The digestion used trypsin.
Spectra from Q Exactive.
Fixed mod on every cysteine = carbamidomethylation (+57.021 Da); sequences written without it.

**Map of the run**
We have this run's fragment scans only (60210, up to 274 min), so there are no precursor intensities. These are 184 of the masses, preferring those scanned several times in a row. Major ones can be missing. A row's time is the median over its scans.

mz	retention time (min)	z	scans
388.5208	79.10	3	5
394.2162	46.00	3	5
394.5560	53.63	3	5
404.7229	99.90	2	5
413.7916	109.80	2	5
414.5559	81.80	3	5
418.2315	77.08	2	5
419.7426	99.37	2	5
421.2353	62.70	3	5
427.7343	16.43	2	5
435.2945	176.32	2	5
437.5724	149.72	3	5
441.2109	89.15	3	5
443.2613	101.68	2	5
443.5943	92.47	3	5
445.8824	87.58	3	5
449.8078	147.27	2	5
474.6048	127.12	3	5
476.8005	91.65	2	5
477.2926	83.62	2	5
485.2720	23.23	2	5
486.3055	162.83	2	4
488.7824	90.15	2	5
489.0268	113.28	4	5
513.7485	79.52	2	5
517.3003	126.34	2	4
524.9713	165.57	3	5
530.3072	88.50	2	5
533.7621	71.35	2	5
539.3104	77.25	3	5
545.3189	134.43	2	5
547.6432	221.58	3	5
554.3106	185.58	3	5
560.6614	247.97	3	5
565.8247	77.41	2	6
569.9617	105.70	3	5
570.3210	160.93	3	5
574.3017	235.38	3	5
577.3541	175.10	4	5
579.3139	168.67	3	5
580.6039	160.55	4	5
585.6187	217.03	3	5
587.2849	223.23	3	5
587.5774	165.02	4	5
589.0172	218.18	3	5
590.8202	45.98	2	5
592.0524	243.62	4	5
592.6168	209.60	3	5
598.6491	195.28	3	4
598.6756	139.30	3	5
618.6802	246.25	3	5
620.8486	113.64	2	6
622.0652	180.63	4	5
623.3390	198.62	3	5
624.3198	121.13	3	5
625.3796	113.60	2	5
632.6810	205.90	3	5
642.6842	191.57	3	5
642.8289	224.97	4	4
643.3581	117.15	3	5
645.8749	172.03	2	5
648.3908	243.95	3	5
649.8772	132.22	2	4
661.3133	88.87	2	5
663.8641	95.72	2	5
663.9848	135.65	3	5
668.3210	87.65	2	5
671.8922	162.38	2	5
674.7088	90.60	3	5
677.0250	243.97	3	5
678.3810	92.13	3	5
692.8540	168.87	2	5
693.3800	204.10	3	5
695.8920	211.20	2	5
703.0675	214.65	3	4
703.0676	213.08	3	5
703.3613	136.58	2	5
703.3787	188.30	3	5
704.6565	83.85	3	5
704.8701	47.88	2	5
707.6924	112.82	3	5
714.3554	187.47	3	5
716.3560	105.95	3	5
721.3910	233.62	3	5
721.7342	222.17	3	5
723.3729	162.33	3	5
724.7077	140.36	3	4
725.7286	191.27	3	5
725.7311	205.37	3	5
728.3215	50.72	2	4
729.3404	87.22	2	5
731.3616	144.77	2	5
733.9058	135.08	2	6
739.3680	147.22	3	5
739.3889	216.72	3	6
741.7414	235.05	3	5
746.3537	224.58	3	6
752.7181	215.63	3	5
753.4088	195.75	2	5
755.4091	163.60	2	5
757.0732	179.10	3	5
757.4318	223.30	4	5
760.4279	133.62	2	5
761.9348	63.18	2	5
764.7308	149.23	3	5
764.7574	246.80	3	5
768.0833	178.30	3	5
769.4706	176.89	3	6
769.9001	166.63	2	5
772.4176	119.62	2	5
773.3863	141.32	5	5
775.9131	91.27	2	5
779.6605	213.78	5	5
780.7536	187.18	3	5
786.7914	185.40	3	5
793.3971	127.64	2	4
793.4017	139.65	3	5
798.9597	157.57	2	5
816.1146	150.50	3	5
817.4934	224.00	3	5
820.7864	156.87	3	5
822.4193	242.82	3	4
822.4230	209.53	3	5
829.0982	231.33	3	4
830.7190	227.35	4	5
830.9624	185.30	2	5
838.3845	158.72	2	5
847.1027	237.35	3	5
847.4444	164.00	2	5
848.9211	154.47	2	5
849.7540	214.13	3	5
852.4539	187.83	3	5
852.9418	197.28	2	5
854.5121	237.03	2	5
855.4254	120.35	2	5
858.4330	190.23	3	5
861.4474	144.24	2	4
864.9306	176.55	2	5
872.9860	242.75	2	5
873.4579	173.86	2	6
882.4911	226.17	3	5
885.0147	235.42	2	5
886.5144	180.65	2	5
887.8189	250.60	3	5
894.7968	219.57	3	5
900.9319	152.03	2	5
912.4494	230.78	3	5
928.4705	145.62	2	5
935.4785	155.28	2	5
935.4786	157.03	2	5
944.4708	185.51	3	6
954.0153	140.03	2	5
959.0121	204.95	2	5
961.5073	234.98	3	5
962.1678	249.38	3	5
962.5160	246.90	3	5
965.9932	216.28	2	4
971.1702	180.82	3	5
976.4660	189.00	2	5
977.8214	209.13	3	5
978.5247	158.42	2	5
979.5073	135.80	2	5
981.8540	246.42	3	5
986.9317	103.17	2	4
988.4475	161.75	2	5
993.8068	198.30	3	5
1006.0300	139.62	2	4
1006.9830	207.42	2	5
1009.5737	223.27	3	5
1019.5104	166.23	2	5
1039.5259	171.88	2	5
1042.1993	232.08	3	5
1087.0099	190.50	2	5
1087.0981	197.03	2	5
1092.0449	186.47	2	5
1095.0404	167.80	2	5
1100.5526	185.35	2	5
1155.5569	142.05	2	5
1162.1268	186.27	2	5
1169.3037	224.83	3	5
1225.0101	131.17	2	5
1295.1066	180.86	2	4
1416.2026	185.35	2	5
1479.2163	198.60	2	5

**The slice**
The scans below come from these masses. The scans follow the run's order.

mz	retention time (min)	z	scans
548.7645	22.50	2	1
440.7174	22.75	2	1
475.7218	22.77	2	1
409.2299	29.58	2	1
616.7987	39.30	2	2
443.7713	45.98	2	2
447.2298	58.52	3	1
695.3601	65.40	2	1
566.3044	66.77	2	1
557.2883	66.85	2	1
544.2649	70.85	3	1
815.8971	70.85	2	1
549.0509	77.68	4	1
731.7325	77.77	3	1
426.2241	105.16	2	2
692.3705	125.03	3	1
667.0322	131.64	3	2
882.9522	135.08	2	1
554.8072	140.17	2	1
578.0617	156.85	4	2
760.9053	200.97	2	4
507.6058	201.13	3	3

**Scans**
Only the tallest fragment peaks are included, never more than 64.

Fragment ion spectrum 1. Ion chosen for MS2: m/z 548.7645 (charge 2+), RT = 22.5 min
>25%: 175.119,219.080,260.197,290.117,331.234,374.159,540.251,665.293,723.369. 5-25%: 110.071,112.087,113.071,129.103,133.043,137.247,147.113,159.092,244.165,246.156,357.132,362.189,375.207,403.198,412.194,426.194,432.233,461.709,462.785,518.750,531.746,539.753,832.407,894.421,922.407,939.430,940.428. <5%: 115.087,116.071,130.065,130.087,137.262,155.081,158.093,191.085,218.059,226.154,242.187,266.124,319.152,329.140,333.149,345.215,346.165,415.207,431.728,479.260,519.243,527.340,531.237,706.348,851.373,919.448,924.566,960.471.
Assignments: none made
Putative IDs: unidentified

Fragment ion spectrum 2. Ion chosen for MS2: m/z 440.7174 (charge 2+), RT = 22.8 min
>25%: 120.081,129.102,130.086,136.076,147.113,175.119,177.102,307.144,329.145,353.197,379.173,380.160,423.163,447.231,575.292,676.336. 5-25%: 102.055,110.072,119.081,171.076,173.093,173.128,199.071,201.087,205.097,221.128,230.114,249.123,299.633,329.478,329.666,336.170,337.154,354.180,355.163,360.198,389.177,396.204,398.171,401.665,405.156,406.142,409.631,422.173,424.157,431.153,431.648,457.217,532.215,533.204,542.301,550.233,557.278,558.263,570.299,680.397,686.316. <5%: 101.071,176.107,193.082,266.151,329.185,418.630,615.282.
Assignments: 101.07 (imm Q) | 120.08 (imm F) | 175.12 (y1) | 177.10 (a2) | 205.10 (b2) | 329.67 (y6-H2O(2+)) | 360.20 (y3) | 447.23 (y4) | 557.28 (y5-H2O) | 558.26 (y5-NH3) | 575.29 (y5) | 676.34 (y6)
Putative IDs: {"GFTQSNAR": "98%"}

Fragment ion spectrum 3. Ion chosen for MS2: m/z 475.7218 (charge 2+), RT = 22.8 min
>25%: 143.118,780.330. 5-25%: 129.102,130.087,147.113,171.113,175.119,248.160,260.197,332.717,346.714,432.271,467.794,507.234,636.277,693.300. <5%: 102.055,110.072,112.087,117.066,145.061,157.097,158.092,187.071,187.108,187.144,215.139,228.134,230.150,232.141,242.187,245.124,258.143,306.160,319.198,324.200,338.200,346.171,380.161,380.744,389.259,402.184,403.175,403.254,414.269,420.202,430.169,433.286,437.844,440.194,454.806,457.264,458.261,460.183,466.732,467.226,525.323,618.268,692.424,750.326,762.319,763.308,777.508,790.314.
Assignments: 102.06 (imm E) | 112.09 (imm R-NH3) | 117.07 (internal-SG-CO) | 143.12 (a2) | 145.06 (internal-SG) | 158.09 (y1-NH3) | 171.11 (b2) | 175.12 (y1) | 187.07 (internal-GE) | 187.11 (internal-VS) | 230.15 (a3) | 258.14 (b3) | 306.16 (y2) | 403.18 (y3-NH3) | 420.20 (y3) | 507.23 (y4) | 618.27 (y5-H2O) | 636.28 (y5) | 693.30 (y6) | 762.32 (y7-H2O) | 763.31 (y7-NH3) | 780.33 (y7)
Putative IDs: {"AVSGESNMR": "99%"}

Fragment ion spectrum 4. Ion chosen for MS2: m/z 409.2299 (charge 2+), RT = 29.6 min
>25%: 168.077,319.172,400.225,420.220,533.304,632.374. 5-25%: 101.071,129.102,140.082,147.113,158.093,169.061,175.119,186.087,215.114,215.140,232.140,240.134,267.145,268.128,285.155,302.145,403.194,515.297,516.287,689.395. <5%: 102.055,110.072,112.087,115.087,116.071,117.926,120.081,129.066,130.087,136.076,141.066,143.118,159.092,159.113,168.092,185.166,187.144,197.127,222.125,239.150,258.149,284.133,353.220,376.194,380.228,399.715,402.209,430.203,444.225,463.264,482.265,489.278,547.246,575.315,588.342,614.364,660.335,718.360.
Assignments: 101.07 (a1) | 112.09 (imm R-NH3) | 158.09 (a2) | 168.08 (b2-H2O) | 169.06 (b2-NH3) | 175.12 (y1) | 186.09 (b2) | 187.14 (internal-LT-CO) | 197.13 (internal-LT-H2O) | 215.11 (y2-NH3) | 215.14 (internal-LT) | 232.14 (y2) | 258.15 (y5-H2O(2+)) | 267.15 (b3-H2O) | 268.13 (b3-NH3) | 285.16 (b3) | 302.15 (y3-NH3) | 319.17 (y3) | 380.23 (b4-H2O) | 400.23 (precursor-H2O(2+)) | 402.21 (y4-H2O) | 403.19 (y4-NH3) | 420.22 (y4) | 482.27 (b5-NH3) | 515.30 (y5-H2O) | 533.30 (y5) | 614.36 (y6-H2O) | 632.37 (y6) | 689.40 (y7)
Putative IDs: {"QGVLTSGR": "99%"}

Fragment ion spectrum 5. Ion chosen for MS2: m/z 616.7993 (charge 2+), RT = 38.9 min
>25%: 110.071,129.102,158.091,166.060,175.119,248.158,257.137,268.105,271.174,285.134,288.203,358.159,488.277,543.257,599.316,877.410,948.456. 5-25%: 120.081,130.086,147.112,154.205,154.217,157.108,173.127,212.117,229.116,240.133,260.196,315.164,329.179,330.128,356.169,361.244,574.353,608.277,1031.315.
Assignments: 110.07 (imm H) | 120.08 (imm F) | 129.10 (y1-H2O) | 130.09 (y1-NH3) | 147.11 (y1) | 248.16 (y2) | 257.14 (a2) | 285.13 (b2) | 329.18 (y6-H2O(2+)) | 356.17 (b3) | 361.24 (y3) | 543.26 (y10(2+)) | 608.28 (precursor-NH3(2+)) | 877.41 (y8) | 948.46 (y9)
Putative IDs: {"FHADSDAQLTK": "95%"}

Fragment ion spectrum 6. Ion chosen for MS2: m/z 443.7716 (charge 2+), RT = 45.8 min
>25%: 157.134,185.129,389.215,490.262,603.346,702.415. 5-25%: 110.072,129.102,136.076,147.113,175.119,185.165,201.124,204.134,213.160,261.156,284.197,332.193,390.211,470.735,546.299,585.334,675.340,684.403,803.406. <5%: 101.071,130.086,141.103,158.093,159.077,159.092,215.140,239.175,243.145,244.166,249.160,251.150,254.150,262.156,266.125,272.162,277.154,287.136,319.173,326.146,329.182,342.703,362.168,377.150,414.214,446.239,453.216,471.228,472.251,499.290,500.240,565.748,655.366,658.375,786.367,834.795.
Assignments: 129.10 (y1-H2O) | 130.09 (y1-NH3) | 147.11 (y1) | 157.13 (a2) | 159.08 (internal-TG) | 185.13 (b2) | 185.17 (internal-IV-CO) | 204.13 (y2) | 213.16 (internal-IV) | 215.14 (internal-LT) | 243.15 (y3-H2O) | 254.15 (internal-LTG-H2O) | 261.16 (y3) | 272.16 (internal-LTG) | 284.20 (b3) | 287.14 (internal-TGAG) | 332.19 (y4) | 342.70 (y8-H2O(2+)) | 389.22 (y5) | 472.25 (y6-H2O) | 490.26 (y6) | 585.33 (y7-H2O) | 603.35 (y7) | 684.40 (y8-H2O) | 702.42 (y8)
Putative IDs: {"AIVLTGAGGK": "99%"}

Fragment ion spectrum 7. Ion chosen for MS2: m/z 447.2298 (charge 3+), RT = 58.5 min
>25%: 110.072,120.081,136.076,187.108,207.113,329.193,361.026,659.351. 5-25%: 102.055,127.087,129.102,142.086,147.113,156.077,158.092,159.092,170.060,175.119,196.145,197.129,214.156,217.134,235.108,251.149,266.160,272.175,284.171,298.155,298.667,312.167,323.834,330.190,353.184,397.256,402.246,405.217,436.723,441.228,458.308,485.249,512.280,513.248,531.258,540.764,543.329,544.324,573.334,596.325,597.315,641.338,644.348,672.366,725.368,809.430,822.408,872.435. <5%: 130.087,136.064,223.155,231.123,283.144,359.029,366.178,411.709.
Assignments: 102.06 (imm E) | 110.07 (imm H) | 120.08 (imm F) | 158.09 (y1-NH3) | 175.12 (y1) | 214.16 (a2) | 298.67 (y5(2+)) | 323.83 (y8(3+)) | 353.18 (b3-H2O) | 402.25 (y3) | 436.72 (y7(2+)) | 441.23 (precursor-H2O(3+)) | 485.25 (y8(2+)) | 540.76 (y9-H2O(2+)) | 596.33 (y5) | 725.37 (y6) | 872.44 (y7)
Putative IDs: {"QLEPFEGHQVR": "99%"}

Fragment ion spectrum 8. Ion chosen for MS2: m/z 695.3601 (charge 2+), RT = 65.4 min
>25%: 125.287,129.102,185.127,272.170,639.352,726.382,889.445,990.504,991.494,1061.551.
Assignments: 185.13 (b2) | 639.35 (y6) | 726.38 (y7) | 889.45 (y8) | 990.50 (y9)
Putative IDs: {"ALGSATYSPANPAR[Methyl]": "35%", "something else": "65%"}

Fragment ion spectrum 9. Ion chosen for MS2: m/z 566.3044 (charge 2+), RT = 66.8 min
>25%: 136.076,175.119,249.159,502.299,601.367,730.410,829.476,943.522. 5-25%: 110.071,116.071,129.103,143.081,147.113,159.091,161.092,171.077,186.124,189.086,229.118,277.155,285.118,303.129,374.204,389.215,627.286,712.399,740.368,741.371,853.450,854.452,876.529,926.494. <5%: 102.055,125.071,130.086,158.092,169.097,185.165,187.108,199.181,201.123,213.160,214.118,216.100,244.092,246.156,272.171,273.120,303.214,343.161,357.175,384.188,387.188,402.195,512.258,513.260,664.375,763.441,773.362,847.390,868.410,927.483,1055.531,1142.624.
Assignments: 102.06 (imm E) | 158.09 (y1-NH3) | 161.09 (a2) | 171.08 (b2-H2O) | 175.12 (y1) | 185.17 (internal-VI-CO) | 186.12 (internal-NV-CO) | 189.09 (b2) | 201.12 (internal-VE-CO) | 213.16 (internal-VI) | 214.12 (internal-NV) | 216.10 (internal-TN) | 229.12 (internal-VE) | 273.12 (y2-NH3) | 285.12 (b3-H2O) | 303.13 (b3) | 343.16 (internal-NVE) | 374.20 (a4) | 384.19 (b4-H2O) | 389.22 (y3) | 402.20 (b4) | 502.30 (y4) | 601.37 (y5) | 712.40 (y6-H2O) | 730.41 (y6) | 829.48 (y7) | 926.49 (y8-NH3) | 943.52 (y8)
Putative IDs: {"STNVEVIVDR": "99%"}

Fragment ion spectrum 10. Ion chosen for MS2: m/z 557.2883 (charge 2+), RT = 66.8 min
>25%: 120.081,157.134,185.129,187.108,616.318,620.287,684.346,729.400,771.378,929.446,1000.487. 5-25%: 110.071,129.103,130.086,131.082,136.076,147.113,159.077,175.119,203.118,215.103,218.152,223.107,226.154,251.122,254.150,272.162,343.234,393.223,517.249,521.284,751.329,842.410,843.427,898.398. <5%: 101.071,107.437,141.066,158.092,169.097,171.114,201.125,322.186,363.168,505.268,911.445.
Assignments: 101.07 (imm Q) | 120.08 (imm F) | 131.08 (internal-AS-CO) | 136.08 (imm Y) | 141.07 (internal-AS-H2O) | 157.13 (a2) | 158.09 (y1-NH3) | 159.08 (internal-AS) | 175.12 (y1) | 185.13 (b2) | 254.15 (b3-H2O) | 272.16 (b3) | 322.19 (y2) | 363.17 (internal-YQA) | 393.22 (y3) | 521.28 (y4) | 684.35 (y5) | 771.38 (y6) | 842.41 (y7) | 911.45 (y8-H2O) | 929.45 (y8) | 1000.49 (y9)
Putative IDs: {"LASASYQAFR": "99%"}

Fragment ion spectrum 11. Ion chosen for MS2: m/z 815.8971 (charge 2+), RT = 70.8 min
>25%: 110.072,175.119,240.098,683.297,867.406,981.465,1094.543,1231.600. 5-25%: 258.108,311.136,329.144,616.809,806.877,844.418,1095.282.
Assignments: 110.07 (imm H) | 175.12 (y1) | 240.10 (b2-H2O) | 258.11 (b2) | 311.14 (b3-H2O) | 329.14 (b3) | 683.30 (y5) | 806.88 (precursor-H2O(2+)) | 867.41 (y7) | 981.47 (y8) | 1094.54 (y9) | 1231.60 (y10)
Putative IDs: {"EQAAHLNAISEYER": "99%"}

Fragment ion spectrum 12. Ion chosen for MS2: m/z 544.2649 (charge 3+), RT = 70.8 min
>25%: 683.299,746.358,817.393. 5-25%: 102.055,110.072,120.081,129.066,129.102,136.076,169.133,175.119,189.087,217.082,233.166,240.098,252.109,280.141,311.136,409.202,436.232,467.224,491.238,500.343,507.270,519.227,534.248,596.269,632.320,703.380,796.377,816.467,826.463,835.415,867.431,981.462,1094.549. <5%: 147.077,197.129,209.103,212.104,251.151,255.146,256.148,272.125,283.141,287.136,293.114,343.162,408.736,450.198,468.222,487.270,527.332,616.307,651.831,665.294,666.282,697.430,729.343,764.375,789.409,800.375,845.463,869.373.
The same neutral mass as scan 11, in a different charge state and at about the same time. Shared peaks include that scan's y1, y5, y8 and y9.
Assignments: 102.06 (a1) | 110.07 (imm H) | 136.08 (imm Y) | 175.12 (y1) | 189.09 (internal-SE-CO) | 209.10 (internal-AH) | 217.08 (internal-SE) | 240.10 (b2-H2O) | 251.15 (internal-HL) | 280.14 (internal-AAH) | 287.14 (y2-NH3) | 293.11 (internal-EY) | 311.14 (b3-H2O) | 409.20 (b8-H2O(2+)) | 436.23 (internal-AHLN) | 450.20 (y3-NH3) | 467.22 (y3) | 491.24 (y8(2+)) | 519.23 (b5-H2O) | 596.27 (y4) | 616.31 (y10(2+)) | 632.32 (b6-H2O) | 651.83 (y11(2+)) | 665.29 (y5-H2O) | 666.28 (y5-NH3) | 683.30 (y5) | 746.36 (b7-H2O) | 764.38 (b7) | 796.38 (y6) | 817.39 (b8-H2O) | 835.42 (b8) | 867.43 (y7) | 981.46 (y8) | 1094.55 (y9)
Putative IDs: {"EQAAHLNAISEYER": "99%"}

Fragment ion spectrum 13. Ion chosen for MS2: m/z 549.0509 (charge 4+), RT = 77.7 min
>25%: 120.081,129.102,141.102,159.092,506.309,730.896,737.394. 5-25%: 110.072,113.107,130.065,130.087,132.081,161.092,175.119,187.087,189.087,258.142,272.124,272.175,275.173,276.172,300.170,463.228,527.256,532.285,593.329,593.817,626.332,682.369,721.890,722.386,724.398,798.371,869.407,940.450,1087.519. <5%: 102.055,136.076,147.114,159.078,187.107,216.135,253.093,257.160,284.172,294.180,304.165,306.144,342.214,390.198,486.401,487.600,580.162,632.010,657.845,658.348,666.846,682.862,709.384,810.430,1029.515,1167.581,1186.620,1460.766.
Assignments: 110.07 (imm H) | 120.08 (imm F) | 129.10 (y1-H2O) | 130.09 (y1-NH3) | 147.11 (y1) | 159.09 (imm W) | 187.09 (y3-NH3(2+)) | 257.16 (y2-H2O) | 258.14 (y2-NH3) | 272.18 (a2) | 275.17 (y2) | 294.18 (internal-PPV) | 300.17 (b2) | 306.14 (internal-TGF) | 390.20 (y3) | 463.23 (internal-PIHD) | 487.60 (y13(3+)) | 527.26 (y4) | 632.01 (y17(3+)) | 682.37 (y12(2+)) | 721.89 (y13-H2O(2+)) | 722.39 (y13-NH3(2+)) | 730.90 (y13(2+)) | 737.39 (y6)
Putative IDs: {"IWTGFKPPVTNSKPIHDQK": "90%"}

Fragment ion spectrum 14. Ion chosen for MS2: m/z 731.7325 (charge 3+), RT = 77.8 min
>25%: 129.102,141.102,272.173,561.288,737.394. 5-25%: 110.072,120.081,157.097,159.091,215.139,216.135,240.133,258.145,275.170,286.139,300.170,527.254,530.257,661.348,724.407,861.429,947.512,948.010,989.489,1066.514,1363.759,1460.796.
Same neutral mass as scan 13, in a different charge state and at about the same time. Recurring here: scan 13's b2, y2, y4 and y6.
Assignments: 110.07 (imm H) | 120.08 (imm F) | 129.10 (y1-H2O) | 159.09 (imm W) | 258.15 (y2-NH3) | 272.17 (a2) | 275.17 (y2) | 300.17 (b2) | 527.25 (y4) | 737.39 (y6) | 947.51 (y17(2+)) | 948.01 (y17(2+)+i) | 1460.80 (y13)
Putative IDs: {"IWTGFKPPVTNSKPIHDQK": "90%"}

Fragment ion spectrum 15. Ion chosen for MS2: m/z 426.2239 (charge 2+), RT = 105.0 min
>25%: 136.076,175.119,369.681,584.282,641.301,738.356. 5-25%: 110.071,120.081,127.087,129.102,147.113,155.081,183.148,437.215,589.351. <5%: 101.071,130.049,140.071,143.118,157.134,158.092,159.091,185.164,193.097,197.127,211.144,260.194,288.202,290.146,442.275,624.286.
Assignments: 120.08 (imm F) | 127.09 (internal-PG-CO) | 155.08 (internal-PG) | 158.09 (y1-NH3) | 175.12 (y1) | 183.15 (a2) | 211.14 (b2) | 290.15 (y2) | 369.68 (y6(2+)) | 437.22 (y3) | 584.28 (y4) | 641.30 (y5) | 738.36 (y6)
Putative IDs: {"LPGFFDR": "99%"}

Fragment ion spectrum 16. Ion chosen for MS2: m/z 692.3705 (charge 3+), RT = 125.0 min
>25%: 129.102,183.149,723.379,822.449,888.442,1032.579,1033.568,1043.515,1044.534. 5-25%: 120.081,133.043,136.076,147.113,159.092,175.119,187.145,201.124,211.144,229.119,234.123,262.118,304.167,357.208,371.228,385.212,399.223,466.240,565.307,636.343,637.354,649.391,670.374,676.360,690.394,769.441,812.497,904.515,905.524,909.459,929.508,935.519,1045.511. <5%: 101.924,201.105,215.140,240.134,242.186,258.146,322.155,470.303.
Assignments: 133.04 (imm C(cam)) | 136.08 (imm Y) | 175.12 (y1) | 183.15 (internal-PI-CO) | 201.12 (internal-EV-CO) | 211.14 (internal-PI) | 229.12 (internal-EV) | 240.13 (internal-KE-H2O) | 242.19 (b2) | 258.15 (internal-KE) | 371.23 (b3) | 399.22 (internal-VEAV) | 466.24 (y3) | 470.30 (b4) | 565.31 (y4) | 636.34 (y5) | 670.37 (b6) | 723.38 (y6) | 769.44 (b7) | 822.45 (y7) | 935.52 (y8) | 1032.58 (y9) | 1043.52 (b9)
Putative IDs: {"LKEVEAVCNPIVSAVYQR": "99%"}

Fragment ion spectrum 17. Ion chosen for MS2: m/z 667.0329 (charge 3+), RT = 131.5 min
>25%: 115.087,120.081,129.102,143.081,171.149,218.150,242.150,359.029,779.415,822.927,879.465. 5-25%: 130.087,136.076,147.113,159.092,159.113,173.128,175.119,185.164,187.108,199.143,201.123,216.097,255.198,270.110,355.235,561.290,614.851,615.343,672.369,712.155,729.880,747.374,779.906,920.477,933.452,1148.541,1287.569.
Assignments: none made
Putative IDs: no confident match

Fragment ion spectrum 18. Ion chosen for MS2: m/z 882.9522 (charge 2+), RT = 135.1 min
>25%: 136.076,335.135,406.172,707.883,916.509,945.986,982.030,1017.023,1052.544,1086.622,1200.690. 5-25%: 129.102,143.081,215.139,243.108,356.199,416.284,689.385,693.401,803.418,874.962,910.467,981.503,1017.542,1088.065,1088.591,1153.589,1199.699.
Assignments: 129.10 (y1-H2O) | 136.08 (imm Y) | 243.11 (internal-GNA) | 335.14 (b3) | 406.17 (b4) | 416.28 (y4) | 689.39 (y7) | 803.42 (y8) | 916.51 (y9) | 1086.62 (y11) | 1199.70 (y12)
Putative IDs: {"YGNACLGILNGSEVGLK": "99%"}

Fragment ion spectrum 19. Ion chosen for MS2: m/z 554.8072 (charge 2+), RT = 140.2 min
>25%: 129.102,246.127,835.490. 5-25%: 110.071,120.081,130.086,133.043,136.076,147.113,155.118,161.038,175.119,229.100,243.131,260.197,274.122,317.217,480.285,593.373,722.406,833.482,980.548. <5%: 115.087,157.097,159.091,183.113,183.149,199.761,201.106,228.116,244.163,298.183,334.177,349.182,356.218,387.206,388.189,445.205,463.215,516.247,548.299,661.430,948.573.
Assignments: 129.10 (y1-H2O) | 130.09 (y1-NH3) | 133.04 (a1) | 136.08 (imm Y) | 147.11 (y1) | 243.13 (internal-LE) | 246.13 (a2) | 260.20 (y2) | 274.12 (b2) | 317.22 (y3) | 334.18 (internal-LYG) | 356.22 (internal-LLE) | 387.21 (b3) | 463.22 (internal-ELYG) | 480.29 (y4) | 516.25 (b4) | 593.37 (y5) | 722.41 (y6) | 835.49 (y7) | 948.57 (y8)
Putative IDs: {"CLLELYGLK": "99%"}

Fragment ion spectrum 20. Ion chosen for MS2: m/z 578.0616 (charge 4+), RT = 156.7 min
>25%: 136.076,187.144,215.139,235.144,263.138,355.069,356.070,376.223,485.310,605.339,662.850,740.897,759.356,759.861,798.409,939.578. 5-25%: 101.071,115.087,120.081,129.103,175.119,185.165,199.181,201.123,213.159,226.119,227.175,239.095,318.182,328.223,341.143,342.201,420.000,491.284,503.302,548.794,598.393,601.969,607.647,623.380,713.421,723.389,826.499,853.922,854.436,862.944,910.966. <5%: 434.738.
Assignments: 101.07 (imm Q) | 136.08 (imm Y) | 175.12 (y1) | 185.17 (internal-VL-CO) | 199.18 (internal-LL-CO) | 213.16 (internal-VL) | 226.12 (internal-PQ) | 227.18 (internal-LL) | 235.14 (a2) | 263.14 (b2) | 341.14 (internal-PQD) | 342.20 (internal-IDI) | 376.22 (b3) | 434.74 (y7(2+)) | 491.28 (y8(2+)) | 503.30 (y4) | 548.79 (y9(2+)) | 605.34 (y10(2+)) | 607.65 (y16(3+)) | 662.85 (y11(2+)) | 740.90 (y13(2+)) | 798.41 (y14(2+)) | 853.92 (y15-NH3(2+)) | 910.97 (y16(2+))
Putative IDs: {"YVLLPQDGVDIDILHDATRR": "99%"}

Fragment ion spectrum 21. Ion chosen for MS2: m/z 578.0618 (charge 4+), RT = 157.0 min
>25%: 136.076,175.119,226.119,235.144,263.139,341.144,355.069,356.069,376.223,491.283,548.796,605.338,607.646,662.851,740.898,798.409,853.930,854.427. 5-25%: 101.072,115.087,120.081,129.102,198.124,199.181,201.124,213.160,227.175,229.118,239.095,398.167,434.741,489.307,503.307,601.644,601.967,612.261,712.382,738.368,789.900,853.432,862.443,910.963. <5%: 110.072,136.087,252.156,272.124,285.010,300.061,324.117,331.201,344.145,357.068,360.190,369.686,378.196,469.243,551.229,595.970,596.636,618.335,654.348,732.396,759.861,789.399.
The same precursor as scan 20 and at about the same time. The peaks in common include scan 20's y8(2+), y9(2+), y10(2+), y11(2+), y13(2+), y14(2+), y16(2+) and y16(3+).
Assignments: 101.07 (imm Q) | 110.07 (imm H) | 136.08 (imm Y) | 175.12 (y1) | 198.12 (internal-PQ-CO) | 199.18 (internal-LL-CO) | 201.12 (internal-DI-CO) | 213.16 (internal-VL) | 226.12 (internal-PQ) | 227.18 (internal-LL) | 229.12 (internal-DI) | 235.14 (a2) | 252.16 (y4(2+)) | 263.14 (b2) | 272.12 (internal-DGV) | 341.14 (internal-PQD) | 344.15 (internal-DID) | 369.69 (y6-NH3(2+)) | 376.22 (b3) | 378.20 (y6(2+)) | 398.17 (internal-PQDG) | 434.74 (y7(2+)) | 489.31 (b4) | 491.28 (y8(2+)) | 503.31 (y4) | 548.80 (y9(2+)) | 605.34 (y10(2+)) | 607.65 (y16(3+)) | 612.26 (internal-PQDGVD) | 618.34 (y5) | 662.85 (y11(2+)) | 712.38 (y12(2+)) | 738.37 (y6-NH3) | 740.90 (y13(2+)) | 789.40 (y14-H2O(2+)) | 789.90 (y14-NH3(2+)) | 798.41 (y14(2+)) | 853.43 (y15-H2O(2+)) | 853.93 (y15-NH3(2+)) | 854.43 (y15-NH3(2+)+i) | 862.44 (y15(2+)) | 910.96 (y16(2+))
Putative IDs: {"YVLLPQDGVDIDILHDATRR": "99%"}

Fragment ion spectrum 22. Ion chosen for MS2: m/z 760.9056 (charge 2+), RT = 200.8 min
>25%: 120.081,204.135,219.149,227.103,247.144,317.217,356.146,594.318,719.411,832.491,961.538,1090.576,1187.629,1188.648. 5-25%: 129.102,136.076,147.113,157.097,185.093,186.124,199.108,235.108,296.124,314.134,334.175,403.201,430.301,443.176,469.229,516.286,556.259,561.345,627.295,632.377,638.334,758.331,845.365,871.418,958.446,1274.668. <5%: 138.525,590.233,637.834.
Assignments: 120.08 (imm F) | 129.10 (y1-H2O) | 147.11 (y1) | 157.10 (internal-SP-CO) | 185.09 (internal-SP) | 186.12 (y2-H2O) | 199.11 (internal-PE-CO) | 204.14 (y2) | 219.15 (a2) | 227.10 (internal-PE) | 235.11 (internal-FS) | 247.14 (b2) | 296.12 (internal-SPE-H2O) | 314.13 (internal-SPE) | 317.22 (y3) | 334.18 (b3) | 356.15 (internal-PEE) | 403.20 (internal-ISAM) | 430.30 (y4) | 443.18 (internal-SPEE) | 469.23 (internal-PEEI) | 556.26 (internal-PEEIS) | 561.35 (y5) | 594.32 (y11(2+)) | 627.30 (internal-PEEISA) | 632.38 (y6) | 637.83 (y12(2+)) | 638.33 (y12(2+)+i) | 719.41 (y7) | 832.49 (y8) | 871.42 (b8-H2O) | 961.54 (y9) | 1090.58 (y10) | 1187.63 (y11) | 1274.67 (y12)
Putative IDs: {"VFSPEEISAMILGK": "99%"}

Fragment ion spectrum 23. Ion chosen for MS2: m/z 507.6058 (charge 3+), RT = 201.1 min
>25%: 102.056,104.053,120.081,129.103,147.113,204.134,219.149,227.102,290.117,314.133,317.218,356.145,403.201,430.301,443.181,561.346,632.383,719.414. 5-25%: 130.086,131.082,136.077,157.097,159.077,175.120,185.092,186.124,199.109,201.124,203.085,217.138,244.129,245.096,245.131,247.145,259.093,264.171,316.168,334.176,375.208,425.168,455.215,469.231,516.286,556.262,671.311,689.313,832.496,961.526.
Same neutral mass as scan 22, at another charge and at about the same time. Recurring here: that scan's y2, y3, y4, y5, y6, y7, y8 and y9.
Assignments: 102.06 (imm E) | 104.05 (imm M) | 120.08 (imm F) | 129.10 (y1-H2O) | 130.09 (y1-NH3) | 131.08 (internal-SA-CO) | 147.11 (y1) | 157.10 (internal-SP-CO) | 159.08 (internal-SA) | 185.09 (internal-SP) | 186.12 (y2-H2O) | 199.11 (internal-PE-CO) | 201.12 (internal-IS) | 203.09 (internal-AM) | 204.13 (y2) | 217.14 (internal-MI-CO) | 219.15 (a2) | 227.10 (internal-PE) | 245.13 (internal-MI) | 247.15 (b2) | 259.09 (internal-EE) | 290.12 (internal-SAM) | 314.13 (internal-SPE) | 316.17 (b3-H2O) | 317.22 (y3) | 334.18 (b3) | 356.15 (internal-PEE) | 403.20 (internal-ISAM) | 430.30 (y4) | 469.23 (internal-PEEI) | 556.26 (internal-PEEIS) | 561.35 (y5) | 632.38 (y6) | 671.31 (b6-H2O) | 689.31 (b6) | 719.41 (y7) | 832.50 (y8) | 961.53 (y9)
Putative IDs: {"VFSPEEISAMILGK": "99%"}

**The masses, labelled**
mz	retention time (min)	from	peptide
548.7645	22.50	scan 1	unknown
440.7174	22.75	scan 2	GFTQSNAR
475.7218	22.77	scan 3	AVSGESNMR
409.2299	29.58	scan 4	QGVLTSGR
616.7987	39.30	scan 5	FHADSDAQLTK
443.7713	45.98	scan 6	AIVLTGAGGK
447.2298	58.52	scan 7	QLEPFEGHQVR
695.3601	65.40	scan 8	ALGSATYSPANPAR[Methyl] (only a guess)
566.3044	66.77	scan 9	STNVEVIVDR
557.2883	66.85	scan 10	LASASYQAFR
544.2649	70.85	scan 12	EQAAHLNAISEYER
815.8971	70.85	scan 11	EQAAHLNAISEYER
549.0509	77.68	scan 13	IWTGFKPPVTNSKPIHDQK
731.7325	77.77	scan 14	IWTGFKPPVTNSKPIHDQK
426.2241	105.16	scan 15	LPGFFDR
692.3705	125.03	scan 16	LKEVEAVCNPIVSAVYQR
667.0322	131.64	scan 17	unknown
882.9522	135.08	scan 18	YGNACLGILNGSEVGLK
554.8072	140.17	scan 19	CLLELYGLK
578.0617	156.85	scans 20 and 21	YVLLPQDGVDIDILHDATRR
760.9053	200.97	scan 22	VFSPEEISAMILGK
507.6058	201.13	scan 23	VFSPEEISAMILGK